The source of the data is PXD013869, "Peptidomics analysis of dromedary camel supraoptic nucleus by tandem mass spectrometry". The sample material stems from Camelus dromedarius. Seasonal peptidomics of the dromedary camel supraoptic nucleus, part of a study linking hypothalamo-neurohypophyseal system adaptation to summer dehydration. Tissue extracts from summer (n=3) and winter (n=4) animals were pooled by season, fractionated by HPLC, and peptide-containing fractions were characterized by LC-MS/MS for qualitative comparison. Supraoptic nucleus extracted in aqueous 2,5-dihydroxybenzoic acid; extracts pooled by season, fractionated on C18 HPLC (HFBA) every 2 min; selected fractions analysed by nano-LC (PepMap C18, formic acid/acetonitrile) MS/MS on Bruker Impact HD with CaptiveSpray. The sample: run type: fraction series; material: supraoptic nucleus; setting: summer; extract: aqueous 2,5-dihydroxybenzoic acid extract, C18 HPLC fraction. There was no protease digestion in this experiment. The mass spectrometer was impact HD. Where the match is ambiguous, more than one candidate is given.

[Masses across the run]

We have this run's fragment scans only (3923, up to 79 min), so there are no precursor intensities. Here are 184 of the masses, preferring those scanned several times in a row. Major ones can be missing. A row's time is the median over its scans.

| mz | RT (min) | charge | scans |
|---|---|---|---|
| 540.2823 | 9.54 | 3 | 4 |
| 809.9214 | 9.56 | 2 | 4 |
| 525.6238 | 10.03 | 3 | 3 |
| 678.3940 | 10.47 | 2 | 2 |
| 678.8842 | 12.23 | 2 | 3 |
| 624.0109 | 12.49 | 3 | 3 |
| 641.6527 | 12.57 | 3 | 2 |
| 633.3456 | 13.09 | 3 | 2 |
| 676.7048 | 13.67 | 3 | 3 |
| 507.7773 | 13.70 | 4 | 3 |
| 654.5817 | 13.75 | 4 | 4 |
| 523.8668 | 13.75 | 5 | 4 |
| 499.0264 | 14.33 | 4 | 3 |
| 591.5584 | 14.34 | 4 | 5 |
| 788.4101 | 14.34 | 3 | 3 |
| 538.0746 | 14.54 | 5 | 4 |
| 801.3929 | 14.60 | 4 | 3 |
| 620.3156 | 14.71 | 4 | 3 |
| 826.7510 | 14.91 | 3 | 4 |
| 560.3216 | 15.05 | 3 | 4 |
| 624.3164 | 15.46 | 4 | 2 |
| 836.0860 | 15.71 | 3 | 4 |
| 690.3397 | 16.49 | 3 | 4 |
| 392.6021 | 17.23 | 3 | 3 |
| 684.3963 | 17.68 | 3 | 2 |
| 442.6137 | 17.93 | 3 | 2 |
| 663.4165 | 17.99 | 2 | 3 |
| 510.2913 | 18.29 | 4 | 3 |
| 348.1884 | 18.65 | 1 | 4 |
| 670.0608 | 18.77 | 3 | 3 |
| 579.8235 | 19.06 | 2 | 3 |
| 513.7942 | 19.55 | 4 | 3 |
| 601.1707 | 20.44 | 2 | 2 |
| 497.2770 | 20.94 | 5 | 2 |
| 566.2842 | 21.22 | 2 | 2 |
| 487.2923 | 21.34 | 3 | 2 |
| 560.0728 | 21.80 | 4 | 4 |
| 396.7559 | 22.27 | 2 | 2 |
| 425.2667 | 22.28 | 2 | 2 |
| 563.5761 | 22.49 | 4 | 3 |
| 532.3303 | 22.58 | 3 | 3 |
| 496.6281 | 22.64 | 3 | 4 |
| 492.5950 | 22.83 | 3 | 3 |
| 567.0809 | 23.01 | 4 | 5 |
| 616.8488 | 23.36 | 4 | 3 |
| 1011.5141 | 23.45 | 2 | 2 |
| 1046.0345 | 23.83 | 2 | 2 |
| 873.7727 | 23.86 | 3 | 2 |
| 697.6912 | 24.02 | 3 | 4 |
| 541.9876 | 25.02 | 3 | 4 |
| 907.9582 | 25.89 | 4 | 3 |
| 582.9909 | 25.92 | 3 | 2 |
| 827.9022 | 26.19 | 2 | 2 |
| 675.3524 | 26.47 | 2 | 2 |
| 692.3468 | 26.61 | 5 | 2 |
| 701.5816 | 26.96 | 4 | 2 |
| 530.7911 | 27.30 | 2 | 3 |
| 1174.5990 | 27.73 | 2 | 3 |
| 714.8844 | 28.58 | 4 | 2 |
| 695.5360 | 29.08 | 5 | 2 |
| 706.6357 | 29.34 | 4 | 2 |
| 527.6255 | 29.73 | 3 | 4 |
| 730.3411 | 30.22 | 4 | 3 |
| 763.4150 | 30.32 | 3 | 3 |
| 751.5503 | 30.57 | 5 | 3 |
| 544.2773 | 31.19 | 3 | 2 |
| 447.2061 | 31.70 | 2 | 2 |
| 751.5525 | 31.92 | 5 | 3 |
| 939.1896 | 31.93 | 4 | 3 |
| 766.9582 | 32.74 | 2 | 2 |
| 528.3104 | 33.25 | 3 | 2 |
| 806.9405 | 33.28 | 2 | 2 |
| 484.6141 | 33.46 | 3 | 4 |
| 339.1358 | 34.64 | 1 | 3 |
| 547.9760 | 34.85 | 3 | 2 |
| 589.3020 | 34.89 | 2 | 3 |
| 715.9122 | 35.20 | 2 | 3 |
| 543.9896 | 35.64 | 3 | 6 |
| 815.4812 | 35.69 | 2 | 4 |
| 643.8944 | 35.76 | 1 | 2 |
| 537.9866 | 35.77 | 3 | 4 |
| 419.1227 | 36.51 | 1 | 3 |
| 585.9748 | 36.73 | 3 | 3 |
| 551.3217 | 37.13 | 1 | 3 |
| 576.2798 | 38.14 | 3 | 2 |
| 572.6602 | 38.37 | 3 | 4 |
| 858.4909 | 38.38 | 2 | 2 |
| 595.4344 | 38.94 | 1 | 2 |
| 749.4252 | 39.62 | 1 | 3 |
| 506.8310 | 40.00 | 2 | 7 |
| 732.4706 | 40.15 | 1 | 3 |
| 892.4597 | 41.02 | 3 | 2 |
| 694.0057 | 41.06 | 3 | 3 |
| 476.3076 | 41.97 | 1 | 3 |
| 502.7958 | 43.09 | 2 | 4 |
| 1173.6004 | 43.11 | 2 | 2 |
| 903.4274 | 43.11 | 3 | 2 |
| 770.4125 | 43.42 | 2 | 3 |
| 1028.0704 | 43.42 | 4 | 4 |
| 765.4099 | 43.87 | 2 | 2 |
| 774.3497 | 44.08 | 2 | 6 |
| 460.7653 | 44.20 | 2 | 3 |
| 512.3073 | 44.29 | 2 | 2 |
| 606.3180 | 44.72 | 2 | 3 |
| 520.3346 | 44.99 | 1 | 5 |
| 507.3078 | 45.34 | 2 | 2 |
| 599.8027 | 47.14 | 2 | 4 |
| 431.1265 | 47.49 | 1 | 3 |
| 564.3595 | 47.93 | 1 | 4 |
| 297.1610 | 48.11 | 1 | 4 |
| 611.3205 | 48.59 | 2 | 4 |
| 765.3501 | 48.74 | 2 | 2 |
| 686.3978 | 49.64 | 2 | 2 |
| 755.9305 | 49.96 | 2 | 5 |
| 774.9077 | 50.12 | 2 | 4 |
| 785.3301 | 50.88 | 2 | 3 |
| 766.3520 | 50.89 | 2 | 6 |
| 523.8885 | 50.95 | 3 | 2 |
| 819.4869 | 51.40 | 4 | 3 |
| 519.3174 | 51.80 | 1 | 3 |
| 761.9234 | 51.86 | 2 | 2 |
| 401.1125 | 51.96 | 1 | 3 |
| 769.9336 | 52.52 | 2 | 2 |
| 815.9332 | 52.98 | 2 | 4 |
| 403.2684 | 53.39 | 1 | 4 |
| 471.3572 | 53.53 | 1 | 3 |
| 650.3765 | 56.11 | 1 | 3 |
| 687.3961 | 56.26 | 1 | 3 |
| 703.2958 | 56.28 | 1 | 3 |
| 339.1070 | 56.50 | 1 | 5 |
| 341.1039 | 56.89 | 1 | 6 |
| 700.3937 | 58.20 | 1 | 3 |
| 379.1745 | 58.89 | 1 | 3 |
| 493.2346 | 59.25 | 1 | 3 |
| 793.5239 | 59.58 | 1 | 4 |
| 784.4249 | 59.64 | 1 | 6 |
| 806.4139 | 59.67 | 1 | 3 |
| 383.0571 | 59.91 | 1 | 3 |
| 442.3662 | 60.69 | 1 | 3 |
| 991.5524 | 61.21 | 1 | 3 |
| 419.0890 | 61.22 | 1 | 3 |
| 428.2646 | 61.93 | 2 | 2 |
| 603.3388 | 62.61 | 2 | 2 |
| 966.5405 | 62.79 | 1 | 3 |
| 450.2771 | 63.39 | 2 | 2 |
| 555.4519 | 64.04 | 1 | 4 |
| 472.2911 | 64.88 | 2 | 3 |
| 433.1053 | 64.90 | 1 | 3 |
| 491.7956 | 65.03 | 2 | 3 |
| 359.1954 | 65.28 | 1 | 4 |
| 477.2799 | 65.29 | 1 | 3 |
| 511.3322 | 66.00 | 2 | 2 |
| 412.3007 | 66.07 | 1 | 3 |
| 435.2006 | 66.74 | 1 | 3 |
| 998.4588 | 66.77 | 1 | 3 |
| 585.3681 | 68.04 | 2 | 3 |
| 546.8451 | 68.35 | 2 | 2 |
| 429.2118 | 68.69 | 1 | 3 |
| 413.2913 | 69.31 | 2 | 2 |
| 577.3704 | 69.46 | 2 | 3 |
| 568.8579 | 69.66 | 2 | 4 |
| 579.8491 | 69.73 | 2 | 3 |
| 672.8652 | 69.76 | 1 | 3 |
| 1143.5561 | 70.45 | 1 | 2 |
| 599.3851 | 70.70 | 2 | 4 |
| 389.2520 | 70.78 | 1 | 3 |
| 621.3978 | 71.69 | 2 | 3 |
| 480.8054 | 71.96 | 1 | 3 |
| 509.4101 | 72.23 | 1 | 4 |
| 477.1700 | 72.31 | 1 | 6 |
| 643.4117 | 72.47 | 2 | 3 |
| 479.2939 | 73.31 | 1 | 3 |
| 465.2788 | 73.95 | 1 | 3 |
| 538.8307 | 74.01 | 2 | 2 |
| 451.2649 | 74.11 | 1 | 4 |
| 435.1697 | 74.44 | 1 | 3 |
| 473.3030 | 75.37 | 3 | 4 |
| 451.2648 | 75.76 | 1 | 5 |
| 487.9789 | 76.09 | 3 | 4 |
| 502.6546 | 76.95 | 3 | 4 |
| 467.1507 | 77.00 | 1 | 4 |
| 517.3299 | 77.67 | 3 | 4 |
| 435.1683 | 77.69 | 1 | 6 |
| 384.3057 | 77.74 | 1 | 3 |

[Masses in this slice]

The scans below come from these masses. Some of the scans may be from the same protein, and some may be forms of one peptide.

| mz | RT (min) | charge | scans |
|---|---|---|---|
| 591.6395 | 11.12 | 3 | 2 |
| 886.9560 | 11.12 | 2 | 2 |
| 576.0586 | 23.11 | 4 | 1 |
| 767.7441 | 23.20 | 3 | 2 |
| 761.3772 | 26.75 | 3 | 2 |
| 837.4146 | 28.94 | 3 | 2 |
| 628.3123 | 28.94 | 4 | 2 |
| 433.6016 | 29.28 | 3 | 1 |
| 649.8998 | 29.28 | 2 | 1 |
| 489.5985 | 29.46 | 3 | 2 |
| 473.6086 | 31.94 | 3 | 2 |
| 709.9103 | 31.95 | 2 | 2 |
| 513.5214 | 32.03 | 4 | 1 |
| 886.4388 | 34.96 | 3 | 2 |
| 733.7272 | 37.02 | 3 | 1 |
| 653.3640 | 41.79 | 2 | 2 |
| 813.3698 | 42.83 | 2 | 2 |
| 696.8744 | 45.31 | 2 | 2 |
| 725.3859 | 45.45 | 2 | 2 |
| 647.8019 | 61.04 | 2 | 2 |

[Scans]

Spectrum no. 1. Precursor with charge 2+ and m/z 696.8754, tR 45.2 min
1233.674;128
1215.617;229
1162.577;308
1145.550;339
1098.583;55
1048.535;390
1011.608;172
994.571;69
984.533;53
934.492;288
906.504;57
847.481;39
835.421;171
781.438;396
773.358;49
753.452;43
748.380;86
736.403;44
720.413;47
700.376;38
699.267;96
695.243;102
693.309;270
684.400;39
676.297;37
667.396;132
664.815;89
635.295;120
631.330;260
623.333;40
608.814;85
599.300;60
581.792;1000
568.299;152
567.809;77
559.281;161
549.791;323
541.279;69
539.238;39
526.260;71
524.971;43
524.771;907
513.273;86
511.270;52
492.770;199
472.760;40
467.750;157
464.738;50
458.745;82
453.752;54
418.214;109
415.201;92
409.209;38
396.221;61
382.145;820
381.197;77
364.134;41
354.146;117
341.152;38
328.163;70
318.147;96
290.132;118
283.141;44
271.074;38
Candidate: M(+15.99)AYPRISVNNVL, 0.99
Source protein: Cathepsin D (Cadr_000030493, A0A5N4BY99)
Peak annotations: 318.147 b3-64 | 328.163 int VNN | 354.146 a3 | 364.134 b3-18 | 382.145 b3 | 409.209 b7-18^2+ | 415.201 b4-64 | 418.214 b7^2+ | 458.745 b8-18^2+ | 467.750 b8^2+ | 524.771 b9^2+ | 581.792 b10^2+ | 631.330 b11^2+ | 635.295 b5 | 667.396 int PRISVN | 748.380 b6 | 835.421 b7 | 906.504 a8 | 934.492 b8 | 984.533 b9-64 | 994.571 y9-17 | 1011.608 y9 | 1048.535 b9 | 1098.583 b10-64 | 1145.550 b10-17 | 1162.577 b10

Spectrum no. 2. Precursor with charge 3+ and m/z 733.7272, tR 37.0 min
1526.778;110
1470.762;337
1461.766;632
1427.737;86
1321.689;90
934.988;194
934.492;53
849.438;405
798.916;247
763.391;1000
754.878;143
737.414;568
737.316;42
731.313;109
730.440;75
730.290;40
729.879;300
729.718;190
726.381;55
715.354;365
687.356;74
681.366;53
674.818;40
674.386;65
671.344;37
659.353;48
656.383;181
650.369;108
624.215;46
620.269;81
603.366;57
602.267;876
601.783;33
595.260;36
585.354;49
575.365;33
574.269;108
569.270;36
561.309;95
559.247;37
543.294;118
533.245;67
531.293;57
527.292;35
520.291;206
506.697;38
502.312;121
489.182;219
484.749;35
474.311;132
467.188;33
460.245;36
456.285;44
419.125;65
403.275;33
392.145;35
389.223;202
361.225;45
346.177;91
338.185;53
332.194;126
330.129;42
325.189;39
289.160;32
Candidate: AFLGLTAPPGSKEAEAQAKQQG, 0.90
Source protein: SH3 domain-binding glutamic acid-rich-like protein 1 (Cadr_000003092, A0A5N4C3L8)
Peak annotations: 330.129 int EAE | 332.194 b3 | 361.225 a4 | 389.223 b4 | 460.245 y4 | 474.311 a5 | 502.312 b5 | 531.293 y5 | 575.365 a6 | 585.354 b6-18 | 603.366 b6 | 656.383 b7-18 | 659.353 y6 | 674.386 b7 | 726.381 b15-18^2+ | 754.878 y15-17^2+ | 763.391 y15^2+ | 798.916 y16^2+ | 849.438 y17^2+ | 934.492 b19^2+

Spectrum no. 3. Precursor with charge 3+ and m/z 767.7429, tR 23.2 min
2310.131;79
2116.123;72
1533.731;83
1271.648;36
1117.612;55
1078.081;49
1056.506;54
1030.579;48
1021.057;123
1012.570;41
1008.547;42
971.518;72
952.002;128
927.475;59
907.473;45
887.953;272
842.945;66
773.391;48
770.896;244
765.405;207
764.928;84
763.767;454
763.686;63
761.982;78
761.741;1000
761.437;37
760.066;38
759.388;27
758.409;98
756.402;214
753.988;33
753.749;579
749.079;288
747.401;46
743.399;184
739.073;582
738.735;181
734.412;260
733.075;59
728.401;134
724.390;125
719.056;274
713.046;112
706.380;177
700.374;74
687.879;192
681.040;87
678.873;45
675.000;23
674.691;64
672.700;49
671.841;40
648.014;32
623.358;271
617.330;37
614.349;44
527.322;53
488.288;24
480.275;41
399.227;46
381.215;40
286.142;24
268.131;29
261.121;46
Candidate: SPTIKPHPTASKEYFEKVNQ, 0.99
Source protein: Thioredoxin-dependent peroxide reductase, mitochondrial (Cadr_000009616, A0A5N4DJB9)
Peak annotations: 261.121 y2 | 268.131 b3-18 | 286.142 b3 | 399.227 b4 | 480.275 b9^2+ | 488.288 y4 | 527.322 b5 | 614.349 b12-18^2+ | 617.330 y5 | 623.358 b12^2+ | 671.841 y11^2+ | 672.700 y17^3+ | 678.873 b13-18^2+ | 687.879 b13^2+ | 706.380 y18^3+ | 738.735 y19^3+ | 761.437 b7 | 761.741 parent-18^3+ | 770.896 y13^2+ | 842.945 b15^2+ | 887.953 y15^2+ | 907.473 b16^2+ | 927.475 y7 | 952.002 y16^2+ | 971.518 b17^2+ | 1008.547 y17^2+ | 1012.570 b10-18 | 1021.057 b18^2+ | 1030.579 b10 | 1056.506 y8 | 1078.081 b19^2+ | 1117.612 b11 | 1271.648 y10

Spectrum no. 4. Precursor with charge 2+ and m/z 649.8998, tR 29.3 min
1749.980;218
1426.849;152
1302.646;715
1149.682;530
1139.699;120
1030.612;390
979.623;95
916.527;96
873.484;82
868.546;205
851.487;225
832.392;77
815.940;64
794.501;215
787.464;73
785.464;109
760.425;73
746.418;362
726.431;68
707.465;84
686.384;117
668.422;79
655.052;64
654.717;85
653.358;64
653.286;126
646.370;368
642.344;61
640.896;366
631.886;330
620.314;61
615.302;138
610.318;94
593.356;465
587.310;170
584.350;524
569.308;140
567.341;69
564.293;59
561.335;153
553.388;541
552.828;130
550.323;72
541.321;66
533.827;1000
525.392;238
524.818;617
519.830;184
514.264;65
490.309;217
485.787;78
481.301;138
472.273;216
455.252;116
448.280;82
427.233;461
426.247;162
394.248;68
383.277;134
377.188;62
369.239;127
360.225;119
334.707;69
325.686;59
Candidate: ILRGLPGSGKSTL, 0.99
Source protein: 2',3'-cyclic-nucleotide 3'-phosphodiesterase (Cadr_000019595, A0A5N4D494)
Peak annotations: 383.277 b3 | 427.233 int PGSGK | 448.280 y4 | 481.301 b10-18^2+ | 490.309 b10^2+ | 514.264 int PGSGKS | 524.818 b11-18^2+ | 525.392 a5 | 533.827 b11^2+ | 553.388 b5 | 584.350 b12^2+ | 593.356 y12^2+ | 640.896 parent-18^2+ | 707.465 b7 | 746.418 y8 | 794.501 b8 | 916.527 y10 | 979.623 b10 | 1149.682 b12-18

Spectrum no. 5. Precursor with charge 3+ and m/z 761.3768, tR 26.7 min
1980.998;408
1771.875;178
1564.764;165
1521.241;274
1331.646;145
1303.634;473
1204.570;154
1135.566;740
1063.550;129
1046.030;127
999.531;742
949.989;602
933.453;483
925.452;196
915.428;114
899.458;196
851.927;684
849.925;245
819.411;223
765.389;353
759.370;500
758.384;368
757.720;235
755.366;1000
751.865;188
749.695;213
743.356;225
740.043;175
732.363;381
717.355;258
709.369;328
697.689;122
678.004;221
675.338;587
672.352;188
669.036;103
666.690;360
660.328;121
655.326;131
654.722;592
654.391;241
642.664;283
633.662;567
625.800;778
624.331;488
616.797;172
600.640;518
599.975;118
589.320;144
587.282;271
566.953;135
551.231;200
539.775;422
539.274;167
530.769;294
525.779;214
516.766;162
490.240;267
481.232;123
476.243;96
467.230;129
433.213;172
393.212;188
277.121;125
Candidate: YSHYKQATVGDVNTERPGM(+15.99)L, 0.95
Source protein: Acyl-CoA-binding protein (Cadr_000006694, A0A5N4E7I5)
Peak annotations: 433.213 y4 | 467.230 y8^2+ | 481.232 b8-18^2+ | 490.240 b8^2+ | 516.766 y9^2+ | 530.769 b9-18^2+ | 539.775 b9^2+ | 551.231 b4 | 589.320 y5 | 616.797 b11-18^2+ | 625.800 b11^2+ | 675.338 b12^2+ | 678.004 y18^3+ | 732.363 b13^2+ | 740.043 parent-64^3+ | 755.366 parent-18^3+ | 819.411 y7 | 925.452 b16^2+ | 933.453 y8 | 1135.566 b10 | 1204.570 y11 | 1303.634 y12 | 1331.646 b12-18 | 1564.764 b14

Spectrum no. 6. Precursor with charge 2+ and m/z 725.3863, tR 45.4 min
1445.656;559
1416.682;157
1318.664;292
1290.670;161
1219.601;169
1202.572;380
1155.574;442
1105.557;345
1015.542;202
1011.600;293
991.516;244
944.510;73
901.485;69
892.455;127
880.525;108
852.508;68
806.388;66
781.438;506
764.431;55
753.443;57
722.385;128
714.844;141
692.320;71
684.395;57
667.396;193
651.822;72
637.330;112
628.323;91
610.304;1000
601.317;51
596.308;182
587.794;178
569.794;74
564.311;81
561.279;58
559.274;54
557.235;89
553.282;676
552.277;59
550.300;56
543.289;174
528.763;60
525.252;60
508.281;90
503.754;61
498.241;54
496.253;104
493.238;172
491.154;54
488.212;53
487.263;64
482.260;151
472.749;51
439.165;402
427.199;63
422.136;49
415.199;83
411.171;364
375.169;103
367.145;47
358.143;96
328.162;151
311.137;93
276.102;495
Compared with scan 1, this peptide measures about 57.02 Da heavier. Shared peaks include scan 1's y9. Moved by the same mass, divided by the ion's charge: scan 1's b3 to 439.165 (b4 here), b5 to 692.320 (b6 here), b7 to 892.455 (b8 here), b8 to 991.516 (b9 here), b8^2+ to 496.253 (b9^2+ here).
Candidate: GM(+15.99)AYPRISVNNVL, 0.99
Source protein: Cathepsin D (Cadr_000030493, A0A5N4BY99)
Peak annotations: 276.102 b3 | 328.162 int VNN | 375.169 b4-64 | 411.171 a4 | 415.199 int SVNN | 439.165 b4 | 487.263 b9-18^2+ | 496.253 b9^2+ | 553.282 b10^2+ | 610.304 b11^2+ | 628.323 y6-17 | 667.396 int PRISVN | 692.320 b6 | 892.455 b8 | 991.516 b9 | 1011.600 y9 | 1105.557 b10 | 1202.572 b11-17 | 1219.601 b11 | 1290.670 a12 | 1318.664 b12

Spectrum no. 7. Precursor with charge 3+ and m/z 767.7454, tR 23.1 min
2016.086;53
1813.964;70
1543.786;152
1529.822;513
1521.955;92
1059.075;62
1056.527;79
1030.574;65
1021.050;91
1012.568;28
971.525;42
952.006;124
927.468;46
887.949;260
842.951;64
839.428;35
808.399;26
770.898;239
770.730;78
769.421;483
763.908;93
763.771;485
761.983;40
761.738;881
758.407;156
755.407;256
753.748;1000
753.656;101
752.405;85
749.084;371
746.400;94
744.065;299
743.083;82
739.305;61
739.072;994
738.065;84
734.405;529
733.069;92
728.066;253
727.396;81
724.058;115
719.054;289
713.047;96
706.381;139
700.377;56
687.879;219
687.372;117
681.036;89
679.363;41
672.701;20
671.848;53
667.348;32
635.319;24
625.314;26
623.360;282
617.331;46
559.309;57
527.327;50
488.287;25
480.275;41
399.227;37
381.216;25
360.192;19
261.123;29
The same precursor as scan 3 and at about the same time. Recurring here: that scan's y7, y8, y11^2+, y13^2+, y15^2+, y16^2+, y17^3+ and y18^3+.
Candidate: SPTIKPHPTASKEYFEKVNQ, 0.99
Source protein: Thioredoxin-dependent peroxide reductase, mitochondrial (Cadr_000009616, A0A5N4DJB9)
Peak annotations: 261.123 y2 | 360.192 y3 | 381.216 b7^2+ | 399.227 b4 | 480.275 b9^2+ | 488.287 y4 | 527.327 b5 | 559.309 b11^2+ | 617.331 y5 | 623.360 b12^2+ | 671.848 y11^2+ | 672.701 y17^3+ | 679.363 b13-17^2+ | 687.879 b13^2+ | 706.381 y18^3+ | 746.400 y6-18 | 761.738 parent-18^3+ | 769.421 b14^2+ | 770.898 y13^2+ | 839.428 y14^2+ | 842.951 b15^2+ | 887.949 y15^2+ | 927.468 y7 | 952.006 y16^2+ | 971.525 b17^2+ | 1012.568 b10-18 | 1021.050 b18^2+ | 1030.574 b10 | 1056.527 y8 | 1059.075 y18^2+ | 1813.964 b16 | 2016.086 y17

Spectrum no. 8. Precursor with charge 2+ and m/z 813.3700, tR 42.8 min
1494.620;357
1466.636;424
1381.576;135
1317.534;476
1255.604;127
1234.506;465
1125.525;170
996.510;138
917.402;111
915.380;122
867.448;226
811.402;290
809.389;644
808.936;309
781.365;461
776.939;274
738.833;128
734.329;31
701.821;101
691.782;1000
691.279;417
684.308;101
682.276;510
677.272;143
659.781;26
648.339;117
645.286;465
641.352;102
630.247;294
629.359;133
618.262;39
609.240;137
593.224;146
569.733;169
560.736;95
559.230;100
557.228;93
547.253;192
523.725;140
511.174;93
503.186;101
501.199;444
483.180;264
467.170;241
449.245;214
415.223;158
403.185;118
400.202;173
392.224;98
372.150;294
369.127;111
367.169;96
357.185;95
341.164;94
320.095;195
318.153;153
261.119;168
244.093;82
Candidate: GGEQEEERFDGM(+15.99)LL, 0.99
Source protein: Nuclear migration protein nudC (Cadr_000013476, A0A5N4DDE4)
Peak annotations: 244.093 b3 | 318.153 int GM(+15.99)L | 320.095 int DGM(+15.99) | 372.150 b4 | 392.224 y3 | 449.245 y4 | 467.170 int FDGM(+15.99) | 483.180 b5-18 | 501.199 b5 | 609.240 b11-17^2+ | 630.247 b6 | 682.276 b12-18^2+ | 691.279 b12^2+ | 738.833 b13-18^2+ | 781.365 parent-64^2+ | 867.448 y7 | 915.380 b8 | 996.510 y8 | 1125.525 y9 | 1234.506 b11 | 1317.534 b12-64 | 1381.576 b12 | 1466.636 a13 | 1494.620 b13

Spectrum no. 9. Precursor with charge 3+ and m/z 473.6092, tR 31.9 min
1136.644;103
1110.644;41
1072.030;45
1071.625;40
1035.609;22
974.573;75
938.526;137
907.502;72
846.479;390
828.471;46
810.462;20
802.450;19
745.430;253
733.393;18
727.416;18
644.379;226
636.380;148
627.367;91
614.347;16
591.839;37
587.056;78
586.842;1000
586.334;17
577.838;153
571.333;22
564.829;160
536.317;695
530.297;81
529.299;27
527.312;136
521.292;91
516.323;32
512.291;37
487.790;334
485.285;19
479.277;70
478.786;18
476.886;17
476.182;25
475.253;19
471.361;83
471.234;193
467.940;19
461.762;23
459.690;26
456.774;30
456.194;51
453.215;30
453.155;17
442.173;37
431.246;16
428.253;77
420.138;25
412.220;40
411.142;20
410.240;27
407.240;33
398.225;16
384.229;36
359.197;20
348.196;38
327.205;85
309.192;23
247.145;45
Candidate: FVTPKTTGARVEL, 0.99
Source protein: 2',3'-cyclic-nucleotide 3'-phosphodiesterase (Cadr_000019595, A0A5N4D494)
Peak annotations: 247.145 b2 | 309.192 int TPK-18 | 327.205 int TPK | 348.196 b3 | 428.253 int TPKT | 467.940 parent-17^3+ | 478.786 y9-18^2+ | 479.277 y9-17^2+ | 487.790 y9^2+ | 516.323 y4 | 527.312 y10-18^2+ | 536.317 y10^2+ | 571.333 b11-17^2+ | 577.838 y11-18^2+ | 586.842 y11^2+ | 636.380 y12^2+ | 644.379 y6 | 727.416 y7-18 | 745.430 y7 | 828.471 y8-18 | 846.479 y8 | 974.573 y9 | 1071.625 y10

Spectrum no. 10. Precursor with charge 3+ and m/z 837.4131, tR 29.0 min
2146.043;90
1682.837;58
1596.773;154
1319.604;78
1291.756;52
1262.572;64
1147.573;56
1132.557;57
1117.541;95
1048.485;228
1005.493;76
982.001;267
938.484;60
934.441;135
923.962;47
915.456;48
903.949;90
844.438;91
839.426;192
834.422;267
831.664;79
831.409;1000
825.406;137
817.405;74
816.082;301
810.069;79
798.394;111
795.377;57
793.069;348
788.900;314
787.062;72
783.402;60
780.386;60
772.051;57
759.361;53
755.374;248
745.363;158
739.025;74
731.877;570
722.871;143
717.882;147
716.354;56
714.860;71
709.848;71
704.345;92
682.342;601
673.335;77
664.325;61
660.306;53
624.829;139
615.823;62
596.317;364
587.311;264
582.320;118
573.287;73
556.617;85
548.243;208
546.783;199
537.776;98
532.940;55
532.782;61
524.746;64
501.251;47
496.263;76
Candidate: IYSHYKQATVGDVNTERPGM(+15.99)LD, 0.95
Source protein: Acyl-CoA-binding protein (Cadr_000006694, A0A5N4E7I5)
Peak annotations: 496.263 b8^2+ | 501.251 b4 | 524.746 y9^2+ | 537.776 b9-18^2+ | 546.783 b9^2+ | 548.243 y5 | 587.311 b10-18^2+ | 596.317 b10^2+ | 615.823 b11-18^2+ | 624.829 b11^2+ | 660.306 y12^2+ | 673.335 b12-18^2+ | 682.342 b12^2+ | 704.345 y6 | 709.848 y13^2+ | 716.354 y19^3+ | 722.871 b13-18^2+ | 731.877 b13^2+ | 745.363 y20^3+ | 780.386 b14-17^2+ | 788.900 b14^2+ | 816.082 parent-64^3+ | 831.409 parent-18^3+ | 839.426 b15^2+ | 903.949 b16^2+ | 915.456 y17-17^2+ | 923.962 y17^2+ | 934.441 y8 | 982.001 b17^2+ | 1005.493 y18^2+ | 1048.485 y9 | 1117.541 y20^2+ | 1132.557 b20^2+ | 1262.572 y11 | 1319.604 y12

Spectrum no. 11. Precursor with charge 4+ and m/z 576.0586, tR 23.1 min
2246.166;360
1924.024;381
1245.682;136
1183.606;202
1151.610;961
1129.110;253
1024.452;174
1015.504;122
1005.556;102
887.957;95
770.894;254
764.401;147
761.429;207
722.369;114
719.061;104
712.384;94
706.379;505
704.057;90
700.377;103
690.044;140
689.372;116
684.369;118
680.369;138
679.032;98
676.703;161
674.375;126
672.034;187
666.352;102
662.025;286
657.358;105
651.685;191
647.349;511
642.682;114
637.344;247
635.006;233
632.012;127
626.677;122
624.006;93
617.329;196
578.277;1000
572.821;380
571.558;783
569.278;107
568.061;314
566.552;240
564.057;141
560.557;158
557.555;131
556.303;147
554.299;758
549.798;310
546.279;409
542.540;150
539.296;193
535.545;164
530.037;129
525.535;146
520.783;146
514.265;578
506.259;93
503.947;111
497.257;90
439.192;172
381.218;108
Same neutral mass as scan 3, at another charge and at about the same time. The peaks in common include scan 3's b7, y5, y13^2+, y15^2+ and y18^3+.
Candidate: SPTIKPHPTASKEYFEKVNQ, 0.90
Source protein: Thioredoxin-dependent peroxide reductase, mitochondrial (Cadr_000009616, A0A5N4DJB9)
Peak annotations: 381.218 b7^2+ | 514.265 y13^3+ | 530.037 y18^4+ | 554.299 y19^4+ | 571.558 parent-18^4+ | 617.329 y5 | 635.006 y16^3+ | 706.379 y18^3+ | 719.061 b19^3+ | 722.369 y12^2+ | 761.429 b7 | 764.401 y6 | 770.894 y13^2+ | 887.957 y15^2+ | 1245.682 b12 | 1924.024 b17-18

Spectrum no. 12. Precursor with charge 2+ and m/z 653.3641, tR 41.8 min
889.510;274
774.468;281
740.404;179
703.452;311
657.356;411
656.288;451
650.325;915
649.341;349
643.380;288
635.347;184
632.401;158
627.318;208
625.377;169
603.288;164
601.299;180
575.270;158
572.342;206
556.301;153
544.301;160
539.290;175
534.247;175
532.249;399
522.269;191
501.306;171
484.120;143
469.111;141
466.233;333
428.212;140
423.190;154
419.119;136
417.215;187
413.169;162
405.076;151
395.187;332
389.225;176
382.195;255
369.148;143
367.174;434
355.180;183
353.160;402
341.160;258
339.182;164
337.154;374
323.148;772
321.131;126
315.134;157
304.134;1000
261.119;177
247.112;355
Candidate: M(+15.99)VGLDAAGKTTIL, 0.99
Source protein: ADP-ribosylation factor 3 (Cadr_000016902, A0A5N4DEE2)
Peak annotations: 247.112 b2 | 304.134 b3 | 315.134 int DAAG | 389.225 a4 | 417.215 b4 | 522.269 b11-18^2+ | 532.249 b5 | 539.290 b6-64 | 603.288 b6 | 632.401 y6 | 656.288 b7-18 | 703.452 y7 | 774.468 y8 | 889.510 y9

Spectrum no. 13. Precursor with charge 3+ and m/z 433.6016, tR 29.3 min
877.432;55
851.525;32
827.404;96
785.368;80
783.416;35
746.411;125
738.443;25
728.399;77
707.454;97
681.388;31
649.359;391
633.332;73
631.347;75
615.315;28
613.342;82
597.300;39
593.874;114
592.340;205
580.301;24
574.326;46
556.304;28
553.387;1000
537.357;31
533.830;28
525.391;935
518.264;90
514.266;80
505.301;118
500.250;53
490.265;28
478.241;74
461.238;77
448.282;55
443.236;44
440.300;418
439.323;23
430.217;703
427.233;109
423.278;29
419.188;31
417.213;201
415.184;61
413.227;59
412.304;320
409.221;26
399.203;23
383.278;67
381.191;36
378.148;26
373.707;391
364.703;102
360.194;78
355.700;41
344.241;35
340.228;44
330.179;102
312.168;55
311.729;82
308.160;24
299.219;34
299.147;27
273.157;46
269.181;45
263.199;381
The same neutral mass as scan 4, at another charge and at about the same time. Shared peaks include that scan's b3, b5, b7, b11^2+, y4 and y8.
Candidate: ILRGLPGSGKSTL, 0.99
Source protein: 2',3'-cyclic-nucleotide 3'-phosphodiesterase (Cadr_000019595, A0A5N4D494)
Peak annotations: 273.157 int SGK | 330.179 int GSGK | 360.194 int SGKS | 364.703 y8-18^2+ | 373.707 y8^2+ | 383.278 b3 | 412.304 a4 | 423.278 b4-17 | 427.233 int PGSGK | 440.300 b4 | 448.282 y4 | 505.301 y5 | 514.266 int PGSGKS | 525.391 a5 | 533.830 b11^2+ | 553.387 b5 | 574.326 y6-18 | 592.340 y6 | 631.347 y7-18 | 649.359 y7 | 707.454 b7 | 728.399 y8-18 | 746.411 y8 | 851.525 b9

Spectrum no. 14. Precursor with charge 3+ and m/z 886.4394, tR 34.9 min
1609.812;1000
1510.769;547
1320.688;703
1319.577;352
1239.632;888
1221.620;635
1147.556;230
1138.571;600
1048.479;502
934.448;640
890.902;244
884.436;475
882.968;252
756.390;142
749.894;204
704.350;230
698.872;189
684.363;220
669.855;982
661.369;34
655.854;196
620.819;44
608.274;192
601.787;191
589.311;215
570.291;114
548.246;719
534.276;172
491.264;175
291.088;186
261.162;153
Against scan 10, the neutral mass is about 147.08 Da heavier. Shared peaks include that scan's y5, y6, y8, y9 and y12. Shifted by that mass, divided by the ion's charge: scan 10's b10^2+ to 669.855 (b11^2+ here).
Candidate: FIYSHYKQATVGDVNTERPGM(+15.99)LD, 0.85
Source protein: Acyl-CoA-binding protein (Cadr_000006694, A0A5N4E7I5)
Peak annotations: 261.162 b2 | 491.264 int YKQA | 534.276 b8^2+ | 548.246 y5 | 669.855 b11^2+ | 704.350 y6 | 934.448 y8 | 1048.479 y9 | 1138.571 b9 | 1147.556 y10 | 1221.620 b10-18 | 1239.632 b10 | 1319.577 y12 | 1320.688 b11-18 | 1510.769 b13 | 1609.812 b14

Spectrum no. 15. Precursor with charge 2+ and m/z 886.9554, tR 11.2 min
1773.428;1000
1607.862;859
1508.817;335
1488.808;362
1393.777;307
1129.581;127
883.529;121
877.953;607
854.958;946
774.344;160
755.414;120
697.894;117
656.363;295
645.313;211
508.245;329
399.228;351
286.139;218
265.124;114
Candidate: GEVIKESKQEHKDVM(+15.99), 0.99
Source protein: Glial fibrillary acidic protein (Cadr_000019499, A0A5N4D3W8)
Peak annotations: 265.124 y2 | 286.139 b3 | 399.228 b4 | 508.245 y4 | 645.313 y5 | 656.363 b6 | 774.344 y6 | 854.958 parent-64^2+ | 877.953 parent-18^2+ | 1393.777 b12 | 1508.817 b13 | 1607.862 b14

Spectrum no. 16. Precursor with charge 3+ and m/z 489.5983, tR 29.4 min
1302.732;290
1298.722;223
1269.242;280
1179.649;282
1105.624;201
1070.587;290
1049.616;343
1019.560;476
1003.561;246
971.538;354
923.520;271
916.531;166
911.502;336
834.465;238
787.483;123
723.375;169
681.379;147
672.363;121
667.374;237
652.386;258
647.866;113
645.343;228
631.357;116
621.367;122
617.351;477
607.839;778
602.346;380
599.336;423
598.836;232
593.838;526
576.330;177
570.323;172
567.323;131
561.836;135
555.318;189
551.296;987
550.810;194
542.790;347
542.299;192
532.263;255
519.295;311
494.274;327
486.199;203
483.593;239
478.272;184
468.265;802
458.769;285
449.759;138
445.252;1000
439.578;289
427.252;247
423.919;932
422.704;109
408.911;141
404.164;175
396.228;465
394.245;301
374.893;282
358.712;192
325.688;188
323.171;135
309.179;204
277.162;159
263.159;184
Candidate: M(+15.99)QQKLVDKNIFS, 0.99
Source protein: Cathepsin D (Cadr_000030493, A0A5N4BY99)
Peak annotations: 323.171 b5^2+ | 404.164 b3 | 468.265 y8^2+ | 483.593 parent-18^3+ | 494.274 b8^2+ | 532.263 b4 | 542.299 b9-18^2+ | 542.790 b9-17^2+ | 551.296 b9^2+ | 598.836 b10-18^2+ | 607.839 b10^2+ | 617.351 a5 | 645.343 b5 | 672.363 b11-18^2+ | 681.379 b11^2+ | 723.375 y6 | 1302.732 y11-17

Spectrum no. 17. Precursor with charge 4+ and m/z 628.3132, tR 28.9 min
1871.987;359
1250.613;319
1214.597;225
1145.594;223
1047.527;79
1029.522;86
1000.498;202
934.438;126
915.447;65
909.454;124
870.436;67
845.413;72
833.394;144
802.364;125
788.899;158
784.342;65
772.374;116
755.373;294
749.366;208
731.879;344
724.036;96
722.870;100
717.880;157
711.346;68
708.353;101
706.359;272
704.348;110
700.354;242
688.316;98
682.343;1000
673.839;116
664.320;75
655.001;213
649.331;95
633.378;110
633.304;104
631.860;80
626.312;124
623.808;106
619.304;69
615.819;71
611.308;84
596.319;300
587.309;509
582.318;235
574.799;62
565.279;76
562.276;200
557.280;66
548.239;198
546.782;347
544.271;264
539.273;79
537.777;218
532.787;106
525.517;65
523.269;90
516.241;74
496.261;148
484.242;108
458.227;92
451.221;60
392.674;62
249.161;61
Same neutral mass as scan 10, at another charge and at about the same time. The peaks in common include that scan's b9^2+, b10^2+, b12^2+, b13^2+, b14^2+, y5, y6 and y8.
Candidate: IYSHYKQATVGDVNTERPGM(+15.99)LD, 0.95
Source protein: Acyl-CoA-binding protein (Cadr_000006694, A0A5N4E7I5)
Peak annotations: 249.161 a2 | 458.227 int RPGM(+15.99) | 484.242 y5-64 | 496.261 b8^2+ | 537.777 b9-18^2+ | 546.782 b9^2+ | 548.239 y5 | 565.279 y10-18^2+ | 587.309 b10-18^2+ | 596.319 b10^2+ | 615.819 b11-18^2+ | 623.808 parent-18^4+ | 655.001 b17^3+ | 664.320 b5 | 682.343 b12^2+ | 704.348 y6 | 706.359 b19^3+ | 722.870 b13-18^2+ | 731.879 b13^2+ | 755.373 b20^3+ | 788.899 b14^2+ | 833.394 y7 | 870.436 y8-64 | 915.447 y17-17^2+ | 934.438 y8

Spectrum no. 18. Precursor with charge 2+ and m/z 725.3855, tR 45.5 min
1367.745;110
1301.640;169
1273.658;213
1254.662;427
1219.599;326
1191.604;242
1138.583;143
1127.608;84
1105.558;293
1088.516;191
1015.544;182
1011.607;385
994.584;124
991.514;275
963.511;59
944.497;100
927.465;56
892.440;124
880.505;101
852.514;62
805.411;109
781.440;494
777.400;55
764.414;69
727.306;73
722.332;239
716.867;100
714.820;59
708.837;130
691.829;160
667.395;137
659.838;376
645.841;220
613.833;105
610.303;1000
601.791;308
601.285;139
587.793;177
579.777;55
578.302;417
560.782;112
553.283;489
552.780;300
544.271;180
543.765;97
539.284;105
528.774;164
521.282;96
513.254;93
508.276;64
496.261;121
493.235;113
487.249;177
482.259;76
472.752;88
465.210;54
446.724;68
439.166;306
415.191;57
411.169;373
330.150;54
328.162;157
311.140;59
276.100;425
Same precursor as scan 6 and at about the same time. The peaks in common include scan 6's b8, b9, b9^2+, b10, b10^2+, b11, b11^2+ and y9.
Candidate: GM(+15.99)AYPRISVNNVL, 0.99
Source protein: Cathepsin D (Cadr_000030493, A0A5N4BY99)
Peak annotations: 276.100 b3 | 328.162 int VNN | 411.169 a4 | 415.191 int SVNN | 439.166 b4 | 446.724 b8^2+ | 487.249 b9-18^2+ | 496.261 b9^2+ | 544.271 b10-18^2+ | 553.283 b10^2+ | 601.791 b11-17^2+ | 610.303 b11^2+ | 659.838 b12^2+ | 667.395 int PRISVN | 716.867 parent-17^2+ | 805.411 b7 | 892.440 b8 | 963.511 a9 | 991.514 b9 | 994.584 y9-17 | 1011.607 y9 | 1088.516 b10-17 | 1105.558 b10 | 1191.604 a11 | 1219.599 b11 | 1254.662 b12-64 | 1301.640 b12-17

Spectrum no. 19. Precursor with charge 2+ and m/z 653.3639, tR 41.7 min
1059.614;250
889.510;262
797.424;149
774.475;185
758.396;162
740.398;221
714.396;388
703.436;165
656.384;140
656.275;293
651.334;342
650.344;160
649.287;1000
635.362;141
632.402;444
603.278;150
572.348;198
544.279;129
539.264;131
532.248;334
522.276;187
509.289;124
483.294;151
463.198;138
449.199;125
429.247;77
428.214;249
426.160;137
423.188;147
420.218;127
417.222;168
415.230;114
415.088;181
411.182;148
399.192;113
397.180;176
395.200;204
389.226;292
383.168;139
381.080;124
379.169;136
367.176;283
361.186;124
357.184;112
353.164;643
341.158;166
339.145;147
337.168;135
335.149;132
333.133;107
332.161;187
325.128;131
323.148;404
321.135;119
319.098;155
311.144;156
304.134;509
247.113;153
The same precursor as scan 12 and at about the same time. Recurring here: that scan's b3, b4, b5, b6, y6, y7, y8 and y9.
Candidate: M(+15.99)VGLDAAGKTTIL, 0.99
Source protein: ADP-ribosylation factor 3 (Cadr_000016902, A0A5N4DEE2)
Peak annotations: 247.113 b2 | 304.134 b3 | 357.184 int GLDA | 389.226 a4 | 417.222 b4 | 522.276 b11-18^2+ | 532.248 b5 | 603.278 b6 | 632.402 y6 | 703.436 y7 | 774.475 y8 | 889.510 y9 | 1059.614 y11

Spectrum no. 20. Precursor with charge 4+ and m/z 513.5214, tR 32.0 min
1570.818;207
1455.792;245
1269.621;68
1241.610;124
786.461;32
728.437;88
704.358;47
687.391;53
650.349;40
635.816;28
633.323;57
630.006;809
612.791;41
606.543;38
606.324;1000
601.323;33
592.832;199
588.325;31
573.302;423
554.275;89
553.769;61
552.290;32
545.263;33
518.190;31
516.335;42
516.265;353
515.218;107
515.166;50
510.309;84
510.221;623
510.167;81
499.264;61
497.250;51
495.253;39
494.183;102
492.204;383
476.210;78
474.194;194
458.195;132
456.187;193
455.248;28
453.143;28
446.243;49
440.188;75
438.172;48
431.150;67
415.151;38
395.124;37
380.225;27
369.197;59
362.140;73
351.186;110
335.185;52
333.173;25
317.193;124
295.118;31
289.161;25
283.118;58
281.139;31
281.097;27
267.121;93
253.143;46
Candidate: YAVFDRDQNRVGLAEAAR, 0.99
Source protein: Cathepsin D (Cadr_000030493, A0A5N4BY99)
Peak annotations: 317.193 y3 | 335.185 y7-18^2+ | 446.243 y4 | 499.264 y5-18 | 573.302 y15^3+ | 592.832 y11^2+ | 606.324 y16^3+ | 630.006 y17^3+ | 633.323 b10^2+ | 650.349 y12^2+ | 687.391 y7 | 786.461 y8 | 1455.792 y13 | 1570.818 y14

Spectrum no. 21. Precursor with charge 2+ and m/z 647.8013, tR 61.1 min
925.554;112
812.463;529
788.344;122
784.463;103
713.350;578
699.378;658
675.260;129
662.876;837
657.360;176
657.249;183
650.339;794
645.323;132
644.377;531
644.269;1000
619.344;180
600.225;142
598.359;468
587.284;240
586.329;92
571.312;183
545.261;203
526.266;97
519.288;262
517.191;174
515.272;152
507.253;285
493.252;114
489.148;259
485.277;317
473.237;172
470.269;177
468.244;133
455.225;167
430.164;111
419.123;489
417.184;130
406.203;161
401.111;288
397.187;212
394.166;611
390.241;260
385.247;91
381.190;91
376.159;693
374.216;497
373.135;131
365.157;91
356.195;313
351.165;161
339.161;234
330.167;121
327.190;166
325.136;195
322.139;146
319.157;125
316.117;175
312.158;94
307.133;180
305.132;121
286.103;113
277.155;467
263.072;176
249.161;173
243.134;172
Candidate: DEAGGSTGLLM(+15.99)DL, 0.99
Source protein: COP9 signalosome complex subunit 9 (Cadr_000007633, A0A5N4E798)
Peak annotations: 316.117 b3 | 330.167 y3-64 | 373.135 b4 | 376.159 y3-18 | 394.166 y3 | 430.164 b5 | 507.253 y4 | 517.191 b6 | 600.225 b7-18 | 657.249 b8-18 | 675.260 b8 | 788.344 b9

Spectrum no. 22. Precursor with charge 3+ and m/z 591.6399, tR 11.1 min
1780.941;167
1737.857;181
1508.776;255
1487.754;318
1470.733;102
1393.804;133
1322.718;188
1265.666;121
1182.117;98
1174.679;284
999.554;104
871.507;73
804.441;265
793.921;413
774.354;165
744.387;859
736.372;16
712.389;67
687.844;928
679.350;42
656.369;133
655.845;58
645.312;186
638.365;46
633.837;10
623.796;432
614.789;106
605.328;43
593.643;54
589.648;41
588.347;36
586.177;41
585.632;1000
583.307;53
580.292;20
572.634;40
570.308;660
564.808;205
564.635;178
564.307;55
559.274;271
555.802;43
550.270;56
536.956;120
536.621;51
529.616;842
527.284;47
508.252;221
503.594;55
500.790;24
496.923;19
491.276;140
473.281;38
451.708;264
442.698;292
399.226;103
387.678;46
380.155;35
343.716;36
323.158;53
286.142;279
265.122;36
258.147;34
Same neutral mass as scan 15, at another charge and at about the same time. Recurring here: that scan's b3, b4, b6, y2, y4, y5 and y6.
Candidate: GEVIKESKQEHKDVM(+15.99), 0.99
Source protein: Glial fibrillary acidic protein (Cadr_000019499, A0A5N4D3W8)
Peak annotations: 258.147 a3 | 265.122 y2 | 286.142 b3 | 323.158 y5^2+ | 380.155 y3 | 387.678 y6^2+ | 399.226 b4 | 442.698 y7-18^2+ | 451.708 y7^2+ | 473.281 int KESK | 491.276 b9-18^2+ | 508.252 y4 | 529.616 y13^3+ | 550.270 y9-18^2+ | 555.802 b10-18^2+ | 559.274 y9^2+ | 564.808 b10^2+ | 570.308 parent-64^3+ | 572.634 y14^3+ | 585.632 parent-18^3+ | 614.789 y10-18^2+ | 623.796 y10^2+ | 638.365 b6-18 | 645.312 y5 | 655.845 y11-64^2+ | 656.369 b6 | 687.844 y11^2+ | 712.389 y12-64^2+ | 744.387 y12^2+ | 774.354 y6 | 793.921 y13^2+ | 804.441 b14^2+ | 871.507 b8 | 999.554 b9 | 1265.666 b11 | 1470.733 y12-17 | 1487.754 y12 | 1508.776 b13

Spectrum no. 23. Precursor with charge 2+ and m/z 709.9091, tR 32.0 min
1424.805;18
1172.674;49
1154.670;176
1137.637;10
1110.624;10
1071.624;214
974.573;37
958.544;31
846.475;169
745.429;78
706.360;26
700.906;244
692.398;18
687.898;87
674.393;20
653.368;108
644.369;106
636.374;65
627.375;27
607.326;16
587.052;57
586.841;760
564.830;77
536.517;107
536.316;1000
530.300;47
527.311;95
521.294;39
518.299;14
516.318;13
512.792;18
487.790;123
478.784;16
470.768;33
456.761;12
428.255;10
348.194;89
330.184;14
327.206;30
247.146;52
Same neutral mass as scan 9, in a different charge state and at about the same time. Recurring here: that scan's y7, y8, y9, y9^2+, y10, y10^2+, y11^2+ and y12^2+.
Candidate: FVTPKTTGARVEL, 0.99
Source protein: 2',3'-cyclic-nucleotide 3'-phosphodiesterase (Cadr_000019595, A0A5N4D494)
Peak annotations: 247.146 b2 | 327.206 int TPK | 330.184 b3-18 | 348.194 b3 | 428.255 int TPKT | 478.784 y9-18^2+ | 487.790 y9^2+ | 516.318 y4 | 527.311 y10-18^2+ | 530.300 b10^2+ | 536.316 y10^2+ | 586.841 y11^2+ | 627.375 y12-18^2+ | 636.374 y12^2+ | 674.393 b6 | 700.906 parent-18^2+ | 745.429 y7 | 846.475 y8 | 974.573 y9 | 1071.624 y10 | 1154.670 y11-18 | 1172.674 y11

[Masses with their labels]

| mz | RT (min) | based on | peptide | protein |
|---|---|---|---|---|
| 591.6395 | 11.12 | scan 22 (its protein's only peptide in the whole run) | GEVIKESKQEHKDVM(+15.99) | Glial fibrillary acidic protein (A0A5N4D3W8) (rests on one peptide) |
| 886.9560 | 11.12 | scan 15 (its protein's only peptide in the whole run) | GEVIKESKQEHKDVM(+15.99) | Glial fibrillary acidic protein (A0A5N4D3W8) (rests on one peptide) |
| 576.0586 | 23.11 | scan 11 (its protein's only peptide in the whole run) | SPTIKPHPTASKEYFEKVNQ | Thioredoxin-dependent peroxide reductase, mitochondrial (A0A5N4DJB9) (rests on one peptide) |
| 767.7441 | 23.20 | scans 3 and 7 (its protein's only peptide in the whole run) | SPTIKPHPTASKEYFEKVNQ | Thioredoxin-dependent peroxide reductase, mitochondrial (A0A5N4DJB9) (rests on one peptide) |
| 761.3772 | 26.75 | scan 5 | YSHYKQATVGDVNTERPGM(+15.99)L | Acyl-CoA-binding protein (A0A5N4E7I5) |
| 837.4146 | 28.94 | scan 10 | IYSHYKQATVGDVNTERPGM(+15.99)LD | Acyl-CoA-binding protein (A0A5N4E7I5) |
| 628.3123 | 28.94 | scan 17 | IYSHYKQATVGDVNTERPGM(+15.99)LD | Acyl-CoA-binding protein (A0A5N4E7I5) |
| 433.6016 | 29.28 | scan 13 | ILRGLPGSGKSTL | 2',3'-cyclic-nucleotide 3'-phosphodiesterase (A0A5N4D494) |
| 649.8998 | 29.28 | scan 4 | ILRGLPGSGKSTL | 2',3'-cyclic-nucleotide 3'-phosphodiesterase (A0A5N4D494) |
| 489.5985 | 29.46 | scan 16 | M(+15.99)QQKLVDKNIFS | Cathepsin D (A0A5N4BY99) |
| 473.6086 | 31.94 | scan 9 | FVTPKTTGARVEL | 2',3'-cyclic-nucleotide 3'-phosphodiesterase (A0A5N4D494) |
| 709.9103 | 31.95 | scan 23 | FVTPKTTGARVEL | 2',3'-cyclic-nucleotide 3'-phosphodiesterase (A0A5N4D494) |
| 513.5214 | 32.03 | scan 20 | YAVFDRDQNRVGLAEAAR | Cathepsin D (A0A5N4BY99) |
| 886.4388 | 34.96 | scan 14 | FIYSHYKQATVGDVNTERPGM(+15.99)LD | Acyl-CoA-binding protein (A0A5N4E7I5) |
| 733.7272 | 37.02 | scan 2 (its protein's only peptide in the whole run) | AFLGLTAPPGSKEAEAQAKQQG | SH3 domain-binding glutamic acid-rich-like protein 1 (A0A5N4C3L8) (rests on one peptide) |
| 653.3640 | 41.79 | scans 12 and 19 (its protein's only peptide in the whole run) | M(+15.99)VGLDAAGKTTIL | ADP-ribosylation factor 3 (A0A5N4DEE2) (rests on one peptide) |
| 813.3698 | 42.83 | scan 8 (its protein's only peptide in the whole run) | GGEQEEERFDGM(+15.99)LL | Nuclear migration protein nudC (A0A5N4DDE4) (rests on one peptide) |
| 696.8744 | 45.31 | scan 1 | M(+15.99)AYPRISVNNVL | Cathepsin D (A0A5N4BY99) |
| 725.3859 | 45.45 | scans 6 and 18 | GM(+15.99)AYPRISVNNVL | Cathepsin D (A0A5N4BY99) |
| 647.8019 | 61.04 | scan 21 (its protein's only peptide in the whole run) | DEAGGSTGLLM(+15.99)DL | COP9 signalosome complex subunit 9 (A0A5N4E798) (rests on one peptide) |

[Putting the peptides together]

- Scans 1, 6, 16, 18 and 20: 4 peptides of Cathepsin D (Cadr_000030493, A0A5N4BY99). These scans cover residues 198-210, 217-228 and 392-409 of its 410 residues.
- Scans 4, 9, 13 and 23: 2 peptides of 2',3'-cyclic-nucleotide 3'-phosphodiesterase (Cadr_000019595, A0A5N4D494). These scans cover residues 281-293 and 516-528 of its 647 residues.
- Scans 5, 10, 14 and 17: 3 peptides of Acyl-CoA-binding protein (Cadr_000006694, A0A5N4E7I5). These scans cover residues 27-49 of its 87 residues.